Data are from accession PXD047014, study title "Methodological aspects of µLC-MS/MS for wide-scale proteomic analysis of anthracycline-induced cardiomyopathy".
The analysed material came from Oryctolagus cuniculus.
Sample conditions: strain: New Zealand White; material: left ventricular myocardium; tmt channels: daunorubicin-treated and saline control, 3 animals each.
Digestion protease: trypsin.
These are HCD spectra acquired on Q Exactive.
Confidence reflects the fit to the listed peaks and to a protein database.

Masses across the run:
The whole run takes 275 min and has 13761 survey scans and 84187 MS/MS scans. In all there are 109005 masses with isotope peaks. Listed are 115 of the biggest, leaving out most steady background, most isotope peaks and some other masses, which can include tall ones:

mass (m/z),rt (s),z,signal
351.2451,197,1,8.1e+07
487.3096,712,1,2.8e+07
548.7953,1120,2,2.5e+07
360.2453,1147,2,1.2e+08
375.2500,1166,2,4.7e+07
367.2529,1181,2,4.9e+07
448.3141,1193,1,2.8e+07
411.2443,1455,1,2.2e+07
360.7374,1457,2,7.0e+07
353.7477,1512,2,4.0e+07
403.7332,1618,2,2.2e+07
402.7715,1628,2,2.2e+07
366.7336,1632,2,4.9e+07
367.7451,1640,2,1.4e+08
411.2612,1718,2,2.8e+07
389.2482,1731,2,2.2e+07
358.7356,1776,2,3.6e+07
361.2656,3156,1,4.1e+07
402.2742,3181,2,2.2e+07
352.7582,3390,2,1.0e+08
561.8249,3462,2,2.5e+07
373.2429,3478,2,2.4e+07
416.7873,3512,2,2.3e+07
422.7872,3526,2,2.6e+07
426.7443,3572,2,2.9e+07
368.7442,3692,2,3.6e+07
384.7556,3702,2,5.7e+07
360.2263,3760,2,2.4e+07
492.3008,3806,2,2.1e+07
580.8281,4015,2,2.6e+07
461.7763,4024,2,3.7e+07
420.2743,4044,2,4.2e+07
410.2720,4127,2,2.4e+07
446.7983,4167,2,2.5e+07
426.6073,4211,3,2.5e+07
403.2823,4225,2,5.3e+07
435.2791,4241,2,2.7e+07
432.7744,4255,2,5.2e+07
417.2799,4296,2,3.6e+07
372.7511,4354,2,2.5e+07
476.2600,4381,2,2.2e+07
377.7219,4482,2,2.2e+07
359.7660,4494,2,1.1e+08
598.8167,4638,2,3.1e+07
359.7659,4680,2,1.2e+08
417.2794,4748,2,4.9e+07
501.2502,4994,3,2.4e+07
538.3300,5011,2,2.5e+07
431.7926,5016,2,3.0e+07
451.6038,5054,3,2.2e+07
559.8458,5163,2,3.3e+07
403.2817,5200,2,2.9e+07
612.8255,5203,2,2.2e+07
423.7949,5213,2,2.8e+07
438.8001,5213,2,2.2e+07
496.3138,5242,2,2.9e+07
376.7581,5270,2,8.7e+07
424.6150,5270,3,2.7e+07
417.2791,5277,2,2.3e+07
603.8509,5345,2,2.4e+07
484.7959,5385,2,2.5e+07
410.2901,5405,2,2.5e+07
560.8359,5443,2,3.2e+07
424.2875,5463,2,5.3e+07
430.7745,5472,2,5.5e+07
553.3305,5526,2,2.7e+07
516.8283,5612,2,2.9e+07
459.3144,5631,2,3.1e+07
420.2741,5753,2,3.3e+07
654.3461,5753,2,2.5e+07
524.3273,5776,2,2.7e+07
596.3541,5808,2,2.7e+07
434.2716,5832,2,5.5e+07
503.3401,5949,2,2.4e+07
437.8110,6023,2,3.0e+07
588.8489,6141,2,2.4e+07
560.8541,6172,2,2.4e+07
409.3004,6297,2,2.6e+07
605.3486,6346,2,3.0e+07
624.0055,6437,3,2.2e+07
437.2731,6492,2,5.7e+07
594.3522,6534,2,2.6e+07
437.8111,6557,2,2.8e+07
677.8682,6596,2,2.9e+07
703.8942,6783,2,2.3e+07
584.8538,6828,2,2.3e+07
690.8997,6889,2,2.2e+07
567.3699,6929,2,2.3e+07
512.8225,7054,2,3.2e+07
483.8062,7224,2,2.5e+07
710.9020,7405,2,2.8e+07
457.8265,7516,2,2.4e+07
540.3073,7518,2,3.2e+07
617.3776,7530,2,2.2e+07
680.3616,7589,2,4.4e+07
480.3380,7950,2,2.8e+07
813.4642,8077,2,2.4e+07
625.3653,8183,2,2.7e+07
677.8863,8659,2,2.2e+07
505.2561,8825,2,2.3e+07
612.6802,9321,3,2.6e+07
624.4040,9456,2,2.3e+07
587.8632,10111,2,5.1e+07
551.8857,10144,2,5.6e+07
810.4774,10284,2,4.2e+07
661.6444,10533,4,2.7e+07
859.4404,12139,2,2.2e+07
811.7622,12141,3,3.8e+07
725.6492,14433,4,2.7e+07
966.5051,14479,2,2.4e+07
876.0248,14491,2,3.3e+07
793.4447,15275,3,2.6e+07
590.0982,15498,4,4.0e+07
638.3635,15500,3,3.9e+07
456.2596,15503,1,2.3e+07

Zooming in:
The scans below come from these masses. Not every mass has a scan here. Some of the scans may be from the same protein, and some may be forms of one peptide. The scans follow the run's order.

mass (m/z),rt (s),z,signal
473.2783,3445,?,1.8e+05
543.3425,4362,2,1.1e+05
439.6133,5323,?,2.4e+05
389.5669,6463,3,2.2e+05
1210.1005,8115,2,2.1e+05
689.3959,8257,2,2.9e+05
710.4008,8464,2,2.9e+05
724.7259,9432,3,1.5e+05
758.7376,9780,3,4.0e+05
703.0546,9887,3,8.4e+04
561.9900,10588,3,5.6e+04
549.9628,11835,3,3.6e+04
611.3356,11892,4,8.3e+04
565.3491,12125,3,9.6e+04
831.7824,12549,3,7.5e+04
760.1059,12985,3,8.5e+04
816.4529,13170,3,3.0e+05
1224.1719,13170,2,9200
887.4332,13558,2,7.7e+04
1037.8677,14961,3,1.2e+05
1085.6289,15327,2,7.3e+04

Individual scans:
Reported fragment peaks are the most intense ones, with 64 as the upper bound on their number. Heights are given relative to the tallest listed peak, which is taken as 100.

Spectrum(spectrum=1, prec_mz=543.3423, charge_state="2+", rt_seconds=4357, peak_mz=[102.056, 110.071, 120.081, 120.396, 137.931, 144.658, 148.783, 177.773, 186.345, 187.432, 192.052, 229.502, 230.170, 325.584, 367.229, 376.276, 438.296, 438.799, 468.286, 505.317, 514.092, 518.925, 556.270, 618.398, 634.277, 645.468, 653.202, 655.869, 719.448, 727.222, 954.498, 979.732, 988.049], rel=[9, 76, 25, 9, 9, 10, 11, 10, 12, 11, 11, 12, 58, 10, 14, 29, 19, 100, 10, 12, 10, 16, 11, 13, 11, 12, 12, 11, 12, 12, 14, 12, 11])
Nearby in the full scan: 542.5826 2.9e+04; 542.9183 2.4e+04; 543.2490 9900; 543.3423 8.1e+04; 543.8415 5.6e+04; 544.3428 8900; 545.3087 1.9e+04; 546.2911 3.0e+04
Possible sequences: none found

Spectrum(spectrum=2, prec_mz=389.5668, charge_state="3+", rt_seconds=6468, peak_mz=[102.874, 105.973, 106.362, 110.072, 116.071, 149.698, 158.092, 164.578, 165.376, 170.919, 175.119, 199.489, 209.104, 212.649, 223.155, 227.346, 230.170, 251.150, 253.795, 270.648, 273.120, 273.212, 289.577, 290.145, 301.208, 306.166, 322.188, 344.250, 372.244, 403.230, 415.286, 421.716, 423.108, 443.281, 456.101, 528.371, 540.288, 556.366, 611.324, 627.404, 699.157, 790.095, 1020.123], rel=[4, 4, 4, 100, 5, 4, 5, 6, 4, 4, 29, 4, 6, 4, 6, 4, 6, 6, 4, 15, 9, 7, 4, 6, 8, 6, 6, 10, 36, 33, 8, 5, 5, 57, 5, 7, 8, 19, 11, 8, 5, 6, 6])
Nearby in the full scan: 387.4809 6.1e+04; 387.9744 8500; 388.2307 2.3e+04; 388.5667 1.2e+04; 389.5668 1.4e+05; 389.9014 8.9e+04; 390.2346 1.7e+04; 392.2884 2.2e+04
Possible sequences:
#1 [+229.1629]-AAALAHLDR, almost certain, 99%
Interpreted peaks:
- 110.07: imm. H
- 158.09: y1-NH3
- 175.12: y1
- 209.10: internal AH
- 223.16: internal HL-CO
- 230.17: intact tag
- 251.15: internal HL
- 270.65: y4 2+
- 273.12: y2-NH3
- 273.21: a1
- 290.15: y2
- 301.21: b1
- 306.17: y5 2+
- 322.19: internal LAH
- 344.25: a2
- 372.24: b2
- 403.23: y3
- 415.29: a3
- 443.28: b3
- 528.37: a4
- 540.29: y4
- 556.37: b4
- 611.32: y5
- 627.40: b5

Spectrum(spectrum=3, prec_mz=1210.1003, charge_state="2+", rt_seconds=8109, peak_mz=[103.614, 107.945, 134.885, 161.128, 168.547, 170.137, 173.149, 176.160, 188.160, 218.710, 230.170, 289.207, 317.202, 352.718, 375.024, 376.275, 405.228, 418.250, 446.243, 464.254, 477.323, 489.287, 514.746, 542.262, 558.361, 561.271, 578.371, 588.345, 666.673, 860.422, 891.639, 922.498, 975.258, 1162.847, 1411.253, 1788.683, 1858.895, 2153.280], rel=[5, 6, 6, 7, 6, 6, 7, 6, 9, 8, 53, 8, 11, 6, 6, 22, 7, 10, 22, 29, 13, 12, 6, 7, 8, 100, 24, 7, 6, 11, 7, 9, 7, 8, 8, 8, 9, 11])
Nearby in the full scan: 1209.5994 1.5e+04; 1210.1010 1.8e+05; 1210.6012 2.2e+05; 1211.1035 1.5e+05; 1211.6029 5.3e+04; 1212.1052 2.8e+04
Possible sequences: none found

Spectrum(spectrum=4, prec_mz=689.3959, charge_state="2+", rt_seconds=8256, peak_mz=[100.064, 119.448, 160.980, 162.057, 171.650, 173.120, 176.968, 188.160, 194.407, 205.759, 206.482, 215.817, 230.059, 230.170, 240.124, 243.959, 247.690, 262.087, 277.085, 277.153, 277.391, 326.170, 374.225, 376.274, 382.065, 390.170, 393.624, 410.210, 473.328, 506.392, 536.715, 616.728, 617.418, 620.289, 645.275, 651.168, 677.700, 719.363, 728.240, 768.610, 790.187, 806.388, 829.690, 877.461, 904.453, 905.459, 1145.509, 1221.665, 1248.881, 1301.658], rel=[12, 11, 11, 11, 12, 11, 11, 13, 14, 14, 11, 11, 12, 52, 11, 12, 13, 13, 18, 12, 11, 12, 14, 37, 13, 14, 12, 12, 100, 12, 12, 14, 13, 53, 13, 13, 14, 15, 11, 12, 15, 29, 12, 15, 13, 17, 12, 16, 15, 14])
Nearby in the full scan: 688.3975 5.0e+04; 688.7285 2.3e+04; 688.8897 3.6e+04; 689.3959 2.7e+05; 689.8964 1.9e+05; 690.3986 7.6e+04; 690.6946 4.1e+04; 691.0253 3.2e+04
Possible sequences:
#1 [+229.1629]-GSMDVSVPK[+229.1629], almost certain, 99%
Interpreted peaks:
- 230.17: intact tag
- 374.23: b2
- 376.27: y1
- 473.33: y2
- 620.29: b4
- 719.36: b5
- 806.39: b6
- 877.46: a7
- 905.46: b7

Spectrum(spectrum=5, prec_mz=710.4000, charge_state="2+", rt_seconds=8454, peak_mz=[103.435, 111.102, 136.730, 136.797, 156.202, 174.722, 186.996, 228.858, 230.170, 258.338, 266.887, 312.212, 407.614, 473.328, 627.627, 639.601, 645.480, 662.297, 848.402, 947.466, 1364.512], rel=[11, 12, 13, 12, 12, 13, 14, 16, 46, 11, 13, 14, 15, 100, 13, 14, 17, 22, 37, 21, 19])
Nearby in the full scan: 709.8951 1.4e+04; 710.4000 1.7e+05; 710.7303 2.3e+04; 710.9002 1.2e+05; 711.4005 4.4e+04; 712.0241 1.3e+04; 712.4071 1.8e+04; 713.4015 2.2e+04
Possible sequences:
#1 [+229.1629]-GEMDVSVPK[+229.1629], highly likely, 90%
Interpreted peaks:
- 230.17: intact tag
- 473.33: y2
- 662.30: b4
- 848.40: b6
- 947.47: b7

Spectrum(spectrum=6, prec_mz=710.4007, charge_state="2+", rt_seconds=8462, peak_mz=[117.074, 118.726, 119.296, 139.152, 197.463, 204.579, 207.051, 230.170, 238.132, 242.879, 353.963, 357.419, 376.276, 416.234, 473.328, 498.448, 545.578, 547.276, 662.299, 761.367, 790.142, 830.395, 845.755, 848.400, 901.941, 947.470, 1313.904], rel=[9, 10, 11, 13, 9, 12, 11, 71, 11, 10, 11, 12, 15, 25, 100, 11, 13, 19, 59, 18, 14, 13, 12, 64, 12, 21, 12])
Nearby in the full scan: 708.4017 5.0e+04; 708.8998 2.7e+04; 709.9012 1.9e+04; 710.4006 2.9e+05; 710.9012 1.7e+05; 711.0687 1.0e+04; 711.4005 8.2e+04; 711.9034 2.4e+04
The same precursor as scan 5 and at about the same time. The peaks in common include scan 5's b4, b6, b7 and y2.
Possible sequences:
#1 [+229.1629]-GEMDVSVPK[+229.1629], almost certain, 99%
Interpreted peaks:
- 230.17: intact tag
- 376.28: y1
- 416.23: b2
- 473.33: y2
- 547.28: b3
- 662.30: b4
- 761.37: b5
- 830.40: b6-H2O
- 848.40: b6
- 947.47: b7

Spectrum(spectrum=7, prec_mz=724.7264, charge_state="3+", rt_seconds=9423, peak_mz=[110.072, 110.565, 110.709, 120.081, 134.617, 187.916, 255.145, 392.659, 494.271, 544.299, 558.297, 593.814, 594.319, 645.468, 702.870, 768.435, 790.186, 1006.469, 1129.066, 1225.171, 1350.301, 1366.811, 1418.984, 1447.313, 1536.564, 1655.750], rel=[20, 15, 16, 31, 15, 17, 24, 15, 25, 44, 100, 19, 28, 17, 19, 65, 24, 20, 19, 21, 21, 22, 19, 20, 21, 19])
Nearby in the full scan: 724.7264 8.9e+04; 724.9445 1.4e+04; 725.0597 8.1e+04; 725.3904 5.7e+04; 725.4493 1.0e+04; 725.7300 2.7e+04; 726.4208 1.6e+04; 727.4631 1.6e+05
Possible sequences:
#1 [+229.1629]-RLETEEQAAFPLGGATPR, about even, 60%
Interpreted peaks:
- 120.08: imm. F
- 255.15: y2-NH3
- 494.27: b6 2+
- 558.30: y6
- 593.81: b8 2+
- 702.87: b10 2+
- 768.44: y8

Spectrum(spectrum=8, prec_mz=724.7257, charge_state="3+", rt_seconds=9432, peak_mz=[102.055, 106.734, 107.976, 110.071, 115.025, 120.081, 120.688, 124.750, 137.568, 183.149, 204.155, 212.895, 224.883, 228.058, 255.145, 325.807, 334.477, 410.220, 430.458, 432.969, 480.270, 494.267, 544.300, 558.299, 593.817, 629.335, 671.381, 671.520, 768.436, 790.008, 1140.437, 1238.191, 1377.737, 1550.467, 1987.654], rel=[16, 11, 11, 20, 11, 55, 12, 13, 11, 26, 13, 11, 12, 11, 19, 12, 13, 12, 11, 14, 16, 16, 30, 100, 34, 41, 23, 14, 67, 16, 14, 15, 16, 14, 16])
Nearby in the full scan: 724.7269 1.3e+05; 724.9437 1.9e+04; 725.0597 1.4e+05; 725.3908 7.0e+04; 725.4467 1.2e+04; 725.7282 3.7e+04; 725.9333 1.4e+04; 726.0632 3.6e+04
Possible sequences:
#1 [+229.1629]-RLETEEQAAFPLGGATPR, highly likely, 90%
Interpreted peaks:
- 102.06: imm. E
- 120.08: imm. F
- 255.15: y2-NH3
- 494.27: b6 2+
- 558.30: y6
- 593.82: b8 2+
- 629.34: b9 2+
- 671.38: y7
- 768.44: y8

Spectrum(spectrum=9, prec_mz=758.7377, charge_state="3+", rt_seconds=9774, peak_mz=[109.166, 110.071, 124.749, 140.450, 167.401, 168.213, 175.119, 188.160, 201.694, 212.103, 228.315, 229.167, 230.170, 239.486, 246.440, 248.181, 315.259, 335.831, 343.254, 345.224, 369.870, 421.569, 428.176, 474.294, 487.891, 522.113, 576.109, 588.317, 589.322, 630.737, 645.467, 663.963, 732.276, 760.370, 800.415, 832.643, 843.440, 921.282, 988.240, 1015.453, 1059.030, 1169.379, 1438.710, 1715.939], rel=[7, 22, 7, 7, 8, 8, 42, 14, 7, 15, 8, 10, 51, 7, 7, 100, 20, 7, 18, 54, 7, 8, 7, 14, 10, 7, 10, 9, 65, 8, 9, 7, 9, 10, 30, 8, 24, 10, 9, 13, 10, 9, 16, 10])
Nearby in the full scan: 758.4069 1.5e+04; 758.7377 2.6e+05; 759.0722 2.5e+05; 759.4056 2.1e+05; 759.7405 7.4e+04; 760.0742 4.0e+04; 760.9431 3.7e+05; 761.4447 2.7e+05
Possible sequences: not identified

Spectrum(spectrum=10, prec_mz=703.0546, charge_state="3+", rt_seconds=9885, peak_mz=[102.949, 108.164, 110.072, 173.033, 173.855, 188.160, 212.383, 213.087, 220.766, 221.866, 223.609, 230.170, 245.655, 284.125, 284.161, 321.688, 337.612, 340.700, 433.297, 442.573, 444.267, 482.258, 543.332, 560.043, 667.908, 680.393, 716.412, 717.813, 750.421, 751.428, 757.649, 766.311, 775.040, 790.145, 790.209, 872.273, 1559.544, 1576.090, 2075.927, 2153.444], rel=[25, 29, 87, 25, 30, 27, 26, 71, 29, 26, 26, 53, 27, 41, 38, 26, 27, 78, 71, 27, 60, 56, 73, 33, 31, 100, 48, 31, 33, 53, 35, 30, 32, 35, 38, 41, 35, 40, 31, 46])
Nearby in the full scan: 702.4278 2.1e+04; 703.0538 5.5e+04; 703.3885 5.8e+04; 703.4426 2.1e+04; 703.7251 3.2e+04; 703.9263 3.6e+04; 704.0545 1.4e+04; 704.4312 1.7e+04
Possible sequences:
#1 [+229.1629]-VDVHAPDVSIEGPEGK[+229.1629], highly likely, 90%
Interpreted peaks:
- 110.07: imm. H
- 230.17: intact tag
- 284.13: internal APD
- 321.69: y4-NH3 2+
- 340.70: b4 2+
- 433.30: y2
- 444.27: b2
- 482.26: b7 2+
- 543.33: b3
- 680.39: b4
- 716.41: y5
- 751.43: b5

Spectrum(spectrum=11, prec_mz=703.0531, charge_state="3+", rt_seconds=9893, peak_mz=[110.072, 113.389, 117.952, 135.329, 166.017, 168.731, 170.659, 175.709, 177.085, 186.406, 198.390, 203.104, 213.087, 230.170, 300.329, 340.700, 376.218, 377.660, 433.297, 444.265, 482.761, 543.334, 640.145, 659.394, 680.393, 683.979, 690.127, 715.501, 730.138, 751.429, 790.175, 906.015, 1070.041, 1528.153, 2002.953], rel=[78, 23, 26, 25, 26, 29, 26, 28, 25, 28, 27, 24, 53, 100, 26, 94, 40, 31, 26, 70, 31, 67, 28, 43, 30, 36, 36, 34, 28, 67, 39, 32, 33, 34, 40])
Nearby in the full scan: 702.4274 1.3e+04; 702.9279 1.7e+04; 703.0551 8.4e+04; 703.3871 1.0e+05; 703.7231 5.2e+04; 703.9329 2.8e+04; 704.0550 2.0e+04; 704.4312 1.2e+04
The same precursor as scan 10 and at about the same time. Shared peaks include that scan's b2, b3, b4, b4 2+, b5 and y2.
Possible sequences:
#1 [+229.1629]-VDVHAPDVSIEGPEGK[+229.1629], highly likely, 90%
Interpreted peaks:
- 110.07: imm. H
- 230.17: intact tag
- 340.70: b4 2+
- 376.22: b5 2+
- 433.30: y2
- 444.27: b2
- 543.33: b3
- 659.39: y4
- 680.39: b4
- 751.43: b5

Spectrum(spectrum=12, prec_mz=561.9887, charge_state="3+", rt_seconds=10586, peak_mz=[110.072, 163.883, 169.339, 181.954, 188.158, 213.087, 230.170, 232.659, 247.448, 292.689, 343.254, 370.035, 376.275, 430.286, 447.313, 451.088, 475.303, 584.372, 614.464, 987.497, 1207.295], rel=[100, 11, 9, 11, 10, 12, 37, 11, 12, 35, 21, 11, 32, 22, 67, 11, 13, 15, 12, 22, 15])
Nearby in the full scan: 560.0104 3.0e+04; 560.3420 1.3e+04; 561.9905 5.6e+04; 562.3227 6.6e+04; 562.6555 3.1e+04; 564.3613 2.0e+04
Possible sequences:
#1 [+229.1629]-ISMPDVDLHAK[+229.1629], highly likely, 90%
Interpreted peaks:
- 110.07: imm. H
- 213.09: internal PD
- 230.17: intact tag
- 292.69: y3 2+
- 343.25: b1
- 376.28: y1
- 430.29: b2
- 447.31: y2
- 584.37: y3
- 987.50: b7

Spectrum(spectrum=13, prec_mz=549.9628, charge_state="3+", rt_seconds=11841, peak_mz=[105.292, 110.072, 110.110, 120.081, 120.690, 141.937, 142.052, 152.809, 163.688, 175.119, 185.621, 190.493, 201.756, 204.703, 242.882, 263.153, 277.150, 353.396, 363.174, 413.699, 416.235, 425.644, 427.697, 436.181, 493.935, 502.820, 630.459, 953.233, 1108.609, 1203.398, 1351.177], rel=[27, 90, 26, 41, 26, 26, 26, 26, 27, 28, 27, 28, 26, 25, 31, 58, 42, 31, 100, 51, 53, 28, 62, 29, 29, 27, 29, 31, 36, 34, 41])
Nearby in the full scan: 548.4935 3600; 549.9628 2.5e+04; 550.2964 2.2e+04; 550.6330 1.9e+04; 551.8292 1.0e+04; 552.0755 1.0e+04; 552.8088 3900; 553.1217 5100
Possible sequences:
#1 [+229.1629]-ADHGDELLFVFR, highly likely, 90%
Interpreted peaks:
- 110.07: imm. H
- 120.08: imm. F
- 175.12: y1
- 277.15: b3 2+
- 363.17: b5 2+
- 416.24: b2
- 427.70: b6 2+

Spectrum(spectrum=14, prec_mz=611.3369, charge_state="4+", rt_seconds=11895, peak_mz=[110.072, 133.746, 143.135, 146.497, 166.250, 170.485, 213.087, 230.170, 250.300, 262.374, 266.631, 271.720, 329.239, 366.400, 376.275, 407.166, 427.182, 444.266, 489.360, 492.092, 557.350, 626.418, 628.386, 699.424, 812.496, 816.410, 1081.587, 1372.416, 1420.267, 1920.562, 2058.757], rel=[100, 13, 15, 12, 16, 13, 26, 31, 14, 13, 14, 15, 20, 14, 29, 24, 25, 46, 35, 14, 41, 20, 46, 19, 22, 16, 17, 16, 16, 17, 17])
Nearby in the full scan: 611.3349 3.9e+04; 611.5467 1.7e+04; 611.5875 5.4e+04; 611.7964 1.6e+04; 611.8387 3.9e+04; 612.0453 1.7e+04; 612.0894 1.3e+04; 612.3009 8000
Possible sequences:
#1 [+229.1629]-VDIAAPDVDVHGPDWHLK[+229.1629], almost certain, 99%
Interpreted peaks:
- 110.07: imm. H
- 213.09: internal PD
- 230.17: intact tag
- 329.24: b1
- 376.28: y1
- 407.17: internal HGPD
- 427.18: internal PDVD
- 444.27: b2
- 489.36: y2
- 557.35: b3
- 626.42: y3
- 628.39: b4
- 699.42: b5
- 812.50: y4

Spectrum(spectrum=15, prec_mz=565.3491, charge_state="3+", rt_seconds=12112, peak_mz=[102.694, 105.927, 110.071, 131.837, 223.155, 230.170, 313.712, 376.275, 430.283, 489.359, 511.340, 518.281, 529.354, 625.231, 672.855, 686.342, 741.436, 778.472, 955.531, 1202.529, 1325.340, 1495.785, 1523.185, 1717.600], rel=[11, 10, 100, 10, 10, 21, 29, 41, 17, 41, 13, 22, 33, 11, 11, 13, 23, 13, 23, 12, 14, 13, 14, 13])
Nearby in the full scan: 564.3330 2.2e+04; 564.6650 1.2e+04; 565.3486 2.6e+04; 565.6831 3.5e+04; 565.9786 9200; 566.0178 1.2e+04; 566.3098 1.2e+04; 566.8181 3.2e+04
Possible sequences:
#1 [+229.1629]-ISVPDVDLHLK[+229.1629], almost certain, 99%
Interpreted peaks:
- 110.07: imm. H
- 230.17: intact tag
- 313.71: y3 2+
- 376.28: y1
- 430.28: b2
- 489.36: y2
- 511.34: b3-H2O
- 529.35: b3
- 741.44: b5
- 955.53: b7

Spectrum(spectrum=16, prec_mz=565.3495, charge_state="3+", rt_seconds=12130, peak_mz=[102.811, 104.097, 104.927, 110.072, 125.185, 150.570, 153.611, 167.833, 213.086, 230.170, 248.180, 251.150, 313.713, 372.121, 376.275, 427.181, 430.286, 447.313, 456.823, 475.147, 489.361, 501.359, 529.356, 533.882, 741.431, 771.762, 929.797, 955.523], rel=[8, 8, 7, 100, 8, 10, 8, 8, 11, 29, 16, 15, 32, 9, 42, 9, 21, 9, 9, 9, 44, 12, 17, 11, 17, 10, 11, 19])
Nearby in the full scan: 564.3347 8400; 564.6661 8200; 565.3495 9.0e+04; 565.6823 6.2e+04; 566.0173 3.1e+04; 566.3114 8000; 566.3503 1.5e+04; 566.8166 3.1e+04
The same precursor as scan 15 and at about the same time. The peaks in common include that scan's b2, b3, b5, b7, y1, y2 and y3 2+.
Possible sequences:
#1 [+229.1629]-ISVPDVDLHLK[+229.1629], almost certain, 99%
Interpreted peaks:
- 110.07: imm. H
- 213.09: internal PD
- 230.17: intact tag
- 251.15: internal LH
- 313.71: y3 2+
- 376.28: y1
- 427.18: internal PDVD
- 430.29: b2
- 489.36: y2
- 501.36: a3
- 529.36: b3
- 741.43: b5
- 955.52: b7

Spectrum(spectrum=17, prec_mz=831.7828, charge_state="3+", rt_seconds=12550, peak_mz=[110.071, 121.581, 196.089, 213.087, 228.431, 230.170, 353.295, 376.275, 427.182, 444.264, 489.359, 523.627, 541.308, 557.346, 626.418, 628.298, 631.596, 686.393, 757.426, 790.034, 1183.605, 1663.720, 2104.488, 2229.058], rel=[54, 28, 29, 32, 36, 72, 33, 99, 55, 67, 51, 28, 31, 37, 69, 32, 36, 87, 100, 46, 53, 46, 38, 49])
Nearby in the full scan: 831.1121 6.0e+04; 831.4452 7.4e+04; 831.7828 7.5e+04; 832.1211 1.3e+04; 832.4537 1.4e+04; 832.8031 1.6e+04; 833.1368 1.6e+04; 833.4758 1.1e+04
Possible sequences:
#1 [+229.1629]-VDIEAPDVDVQGPDWHLK[+229.1629] via the M+2 peak, almost certain, 99%
Interpreted peaks:
- 110.07: imm. H
- 213.09: internal PD
- 230.17: intact tag
- 376.28: y1
- 427.18: internal PDVD
- 444.26: b2
- 489.36: y2
- 541.31: y7 2+
- 557.35: b3
- 626.42: y3
- 686.39: b4
- 757.43: b5
- 1183.61: b9

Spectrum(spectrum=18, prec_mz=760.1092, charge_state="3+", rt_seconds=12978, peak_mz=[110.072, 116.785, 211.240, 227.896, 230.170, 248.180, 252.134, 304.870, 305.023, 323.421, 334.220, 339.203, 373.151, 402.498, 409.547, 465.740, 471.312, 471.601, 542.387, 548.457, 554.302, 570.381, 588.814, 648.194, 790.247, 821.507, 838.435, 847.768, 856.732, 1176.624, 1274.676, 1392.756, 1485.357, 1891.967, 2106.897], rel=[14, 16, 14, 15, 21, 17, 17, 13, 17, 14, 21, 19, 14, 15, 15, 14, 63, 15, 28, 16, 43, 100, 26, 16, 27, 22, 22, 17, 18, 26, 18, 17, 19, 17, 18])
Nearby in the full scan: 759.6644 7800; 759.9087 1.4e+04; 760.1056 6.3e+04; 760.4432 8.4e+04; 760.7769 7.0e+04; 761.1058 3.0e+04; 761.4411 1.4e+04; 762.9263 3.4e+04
Possible sequences:
#1 [+229.1629]-LQVPPGLAPPLQFHPQGPR, highly likely, 90%
Interpreted peaks:
- 110.07: imm. H
- 230.17: intact tag
- 252.13: internal PPG
- 339.20: internal PLQ
- 471.31: b2
- 542.39: a3
- 554.30: y5
- 570.38: b3
- 588.81: y10 2+
- 821.51: b6
- 838.44: y7
- 1176.62: y10

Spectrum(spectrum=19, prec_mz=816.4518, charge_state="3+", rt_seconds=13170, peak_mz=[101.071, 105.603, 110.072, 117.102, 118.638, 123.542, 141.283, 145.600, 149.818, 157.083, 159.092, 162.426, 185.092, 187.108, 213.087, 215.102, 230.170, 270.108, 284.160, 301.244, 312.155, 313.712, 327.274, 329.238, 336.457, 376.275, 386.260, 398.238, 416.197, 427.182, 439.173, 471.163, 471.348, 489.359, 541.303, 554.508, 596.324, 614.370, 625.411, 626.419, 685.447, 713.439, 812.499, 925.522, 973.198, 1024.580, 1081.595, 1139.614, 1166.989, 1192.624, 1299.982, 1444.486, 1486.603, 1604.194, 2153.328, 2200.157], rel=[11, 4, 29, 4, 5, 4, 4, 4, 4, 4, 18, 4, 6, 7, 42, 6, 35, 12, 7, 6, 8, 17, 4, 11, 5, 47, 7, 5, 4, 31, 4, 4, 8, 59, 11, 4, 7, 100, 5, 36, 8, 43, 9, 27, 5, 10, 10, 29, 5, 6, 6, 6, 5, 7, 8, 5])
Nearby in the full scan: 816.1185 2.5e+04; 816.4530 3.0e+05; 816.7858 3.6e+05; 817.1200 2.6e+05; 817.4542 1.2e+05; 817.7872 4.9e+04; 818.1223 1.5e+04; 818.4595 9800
Possible sequences:
#1 [+229.1629]-VGIDVPDVDVQGPDWHLK[+229.1629], almost certain, 99%
Interpreted peaks:
- 101.07: imm. Q
- 110.07: imm. H
- 159.09: imm. W
- 185.09: internal PD-CO
- 187.11: internal DV-CO
- 213.09: internal PD
- 215.10: internal DV
- 230.17: intact tag
- 270.11: internal GPD
- 301.24: a1
- 312.16: internal DVP
- 313.71: y3 2+
- 329.24: b1
- 376.28: y1
- 386.26: b2
- 398.24: y4-NH3 2+
- 427.18: internal DVPD
- 439.17: internal DWH
- 471.35: a3
- 489.36: y2
- 541.30: y7 2+
- 596.32: y8-H2O 2+
- 614.37: b4
- 626.42: y3
- 685.45: a5
- 713.44: b5
- 812.50: y4
- 925.52: b7
- 1024.58: b8
- 1081.60: y7
- 1139.61: b9
- 1192.62: y8-NH3

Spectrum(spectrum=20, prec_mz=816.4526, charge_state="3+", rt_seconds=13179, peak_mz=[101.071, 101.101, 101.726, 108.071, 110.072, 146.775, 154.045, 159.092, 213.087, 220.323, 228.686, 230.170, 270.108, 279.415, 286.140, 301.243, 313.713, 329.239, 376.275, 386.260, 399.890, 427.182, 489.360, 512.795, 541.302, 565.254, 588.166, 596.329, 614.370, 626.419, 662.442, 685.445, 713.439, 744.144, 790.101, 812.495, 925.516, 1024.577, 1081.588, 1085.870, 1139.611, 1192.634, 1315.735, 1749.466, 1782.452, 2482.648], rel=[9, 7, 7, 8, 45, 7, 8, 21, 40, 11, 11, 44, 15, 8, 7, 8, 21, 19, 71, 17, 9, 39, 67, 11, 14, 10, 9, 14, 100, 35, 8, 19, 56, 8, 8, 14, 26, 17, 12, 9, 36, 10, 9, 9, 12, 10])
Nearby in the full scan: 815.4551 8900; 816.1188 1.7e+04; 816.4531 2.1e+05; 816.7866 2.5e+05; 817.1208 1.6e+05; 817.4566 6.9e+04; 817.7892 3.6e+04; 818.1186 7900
The same precursor as scan 19 and at about the same time. The peaks in common include scan 19's b9, y1, y2, y3, y3 2+, y4, y7 and y7 2+.
Possible sequences:
#1 [+229.1629]-VGIDVPDVDVQGPDWHLK[+229.1629], almost certain, 99%
Interpreted peaks:
- 101.07: imm. Q
- 110.07: imm. H
- 159.09: imm. W
- 213.09: internal PD
- 230.17: intact tag
- 270.11: internal GPD
- 286.14: internal GID
- 301.24: a1
- 313.71: y3 2+
- 329.24: b1
- 376.28: y1
- 386.26: b2
- 427.18: internal DVPD
- 489.36: y2
- 512.80: y6 2+
- 541.30: y7 2+
- 596.33: y8-H2O 2+
- 614.37: b4
- 626.42: y3
- 685.45: a5
- 713.44: b5
- 812.50: y4
- 925.52: b7
- 1024.58: b8
- 1081.59: y7
- 1139.61: b9
- 1192.63: y8-NH3

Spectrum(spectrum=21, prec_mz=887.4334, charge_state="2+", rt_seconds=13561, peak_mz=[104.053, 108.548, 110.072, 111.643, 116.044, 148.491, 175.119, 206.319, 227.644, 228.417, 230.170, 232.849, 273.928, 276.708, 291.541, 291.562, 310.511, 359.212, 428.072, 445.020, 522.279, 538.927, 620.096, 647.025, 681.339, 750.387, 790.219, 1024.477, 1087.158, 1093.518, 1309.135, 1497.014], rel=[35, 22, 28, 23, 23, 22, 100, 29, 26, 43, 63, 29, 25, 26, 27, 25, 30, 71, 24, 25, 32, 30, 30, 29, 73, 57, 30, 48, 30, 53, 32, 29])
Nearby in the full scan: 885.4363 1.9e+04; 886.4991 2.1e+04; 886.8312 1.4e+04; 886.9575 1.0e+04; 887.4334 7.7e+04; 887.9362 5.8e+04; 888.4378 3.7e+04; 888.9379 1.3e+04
Possible sequences:
#1 [+229.1629]-EYLDIDDMIFDR, more likely than not, 80%
Interpreted peaks:
- 104.05: imm. M
- 175.12: y1
- 230.17: intact tag
- 359.21: b1
- 522.28: b2
- 681.34: y5
- 750.39: b4
- 1024.48: y8
- 1093.52: b7

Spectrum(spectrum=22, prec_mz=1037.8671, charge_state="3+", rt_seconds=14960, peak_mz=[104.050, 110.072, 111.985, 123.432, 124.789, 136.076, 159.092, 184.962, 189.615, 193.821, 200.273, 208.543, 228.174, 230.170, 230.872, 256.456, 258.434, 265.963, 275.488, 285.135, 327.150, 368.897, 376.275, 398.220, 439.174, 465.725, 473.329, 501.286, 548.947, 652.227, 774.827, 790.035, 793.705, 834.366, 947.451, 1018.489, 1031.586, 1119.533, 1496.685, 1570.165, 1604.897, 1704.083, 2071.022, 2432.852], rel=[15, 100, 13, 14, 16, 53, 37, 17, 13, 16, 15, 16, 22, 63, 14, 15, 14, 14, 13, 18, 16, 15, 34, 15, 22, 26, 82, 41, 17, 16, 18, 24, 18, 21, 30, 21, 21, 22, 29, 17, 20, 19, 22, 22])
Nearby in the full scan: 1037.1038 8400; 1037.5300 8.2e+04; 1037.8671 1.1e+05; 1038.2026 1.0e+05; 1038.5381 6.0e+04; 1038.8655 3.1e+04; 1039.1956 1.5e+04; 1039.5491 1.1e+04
Possible sequences:
#1 [+229.1629]-GVDC[+45.9877]PSLATYVDWHFLLESQTPK[+229.1629] via the M+1 peak, highly likely, 90%
Interpreted peaks:
- 110.07: imm. H
- 136.08: imm. Y
- 159.09: imm. W
- 230.17: intact tag
- 285.14: internal HF
- 376.28: y1
- 398.22: internal HFL
- 439.17: internal DWH
- 473.33: y2
- 501.29: b3
- 834.37: b6
- 947.45: b7
- 1018.49: b8
- 1031.59: y7
- 1119.53: b9
- 1496.69: b12

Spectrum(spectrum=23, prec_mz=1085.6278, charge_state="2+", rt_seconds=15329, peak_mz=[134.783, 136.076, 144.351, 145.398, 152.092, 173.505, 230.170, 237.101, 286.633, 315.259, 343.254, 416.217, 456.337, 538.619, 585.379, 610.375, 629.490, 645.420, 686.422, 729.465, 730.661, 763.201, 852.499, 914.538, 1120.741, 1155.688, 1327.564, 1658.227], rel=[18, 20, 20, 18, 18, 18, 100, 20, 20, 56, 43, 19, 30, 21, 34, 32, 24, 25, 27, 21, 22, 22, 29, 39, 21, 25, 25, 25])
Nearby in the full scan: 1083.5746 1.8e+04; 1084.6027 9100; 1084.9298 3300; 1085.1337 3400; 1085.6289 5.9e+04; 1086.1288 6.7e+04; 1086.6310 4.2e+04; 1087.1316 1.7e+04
Possible sequences:
#1 [+229.1629]-LLETIDQLYLEYAK[+229.1629], almost certain, 99%
Interpreted peaks:
- 136.08: imm. Y
- 230.17: intact tag
- 315.26: a1
- 343.25: b1
- 456.34: b2
- 585.38: b3
- 610.38: y3
- 686.42: b4
- 852.50: y5
- 914.54: b6
- 1155.69: b8

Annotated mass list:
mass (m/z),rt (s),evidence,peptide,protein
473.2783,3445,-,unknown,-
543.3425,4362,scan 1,unknown,-
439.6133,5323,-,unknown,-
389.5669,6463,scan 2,[+229.1629]-AAALAHLDR,AOC3
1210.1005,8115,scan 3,unknown,-
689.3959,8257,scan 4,[+229.1629]-GSMDVSVPK[+229.1629],AHNAK nucleoprotein (G1U7K4)
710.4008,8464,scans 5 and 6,[+229.1629]-GEMDVSVPK[+229.1629],AHNAK nucleoprotein (G1U7K4)
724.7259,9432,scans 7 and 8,[+229.1629]-RLETEEQAAFPLGGATPR,AOC3
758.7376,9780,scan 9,unknown,-
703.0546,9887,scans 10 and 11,[+229.1629]-VDVHAPDVSIEGPEGK[+229.1629],AHNAK nucleoprotein (G1U7K4)
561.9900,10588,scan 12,[+229.1629]-ISMPDVDLHAK[+229.1629],AHNAK nucleoprotein (G1U7K4)
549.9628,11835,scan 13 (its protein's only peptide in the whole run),[+229.1629]-ADHGDELLFVFR,Carboxylic ester hydrolase (A0A5F9C0P4) (rests on one peptide)
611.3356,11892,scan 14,[+229.1629]-VDIAAPDVDVHGPDWHLK[+229.1629],AHNAK nucleoprotein (G1U7K4)
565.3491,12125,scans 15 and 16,[+229.1629]-ISVPDVDLHLK[+229.1629],AHNAK nucleoprotein (G1U7K4)
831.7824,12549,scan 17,[+229.1629]-VDIEAPDVDVQGPDWHLK[+229.1629] via the M+2 peak,AHNAK nucleoprotein (G1U7K4)
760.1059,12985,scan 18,[+229.1629]-LQVPPGLAPPLQFHPQGPR,AOC3
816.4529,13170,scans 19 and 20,[+229.1629]-VGIDVPDVDVQGPDWHLK[+229.1629],AHNAK nucleoprotein (G1U7K4)
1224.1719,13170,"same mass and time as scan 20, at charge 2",[+229.1629]-VGIDVPDVDVQGPDWHLK[+229.1629],AHNAK nucleoprotein (G1U7K4)
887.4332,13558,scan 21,[+229.1629]-EYLDIDDMIFDR (uncertain),"AOC3, if the peptide is right"
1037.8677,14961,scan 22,[+229.1629]-GVDC[+45.9877]PSLATYVDWHFLLESQTPK[+229.1629] via the M+1 peak,AOC3
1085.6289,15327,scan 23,[+229.1629]-LLETIDQLYLEYAK[+229.1629],ACTN1

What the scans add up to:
- Scans 2, 8, 18 and 22: 4 peptides of Amine oxidase (AOC3, A0A5F9D990). These scans cover residues 107-115, 304-322, 401-423 and 568-585 of its 763 residues. Scans 7 and 21 may belong here too.
- Scans 4, 5, 6, 10, 11, 12, 14, 15, 16, 17, 19 and 20: 8 peptides of AHNAK nucleoprotein (G1U7K4). These scans cover residues 398-408, 432-449, 486-501, 519-529, 560-577, 912-920, 937-954 and 1491-1499 of its 2159 residues.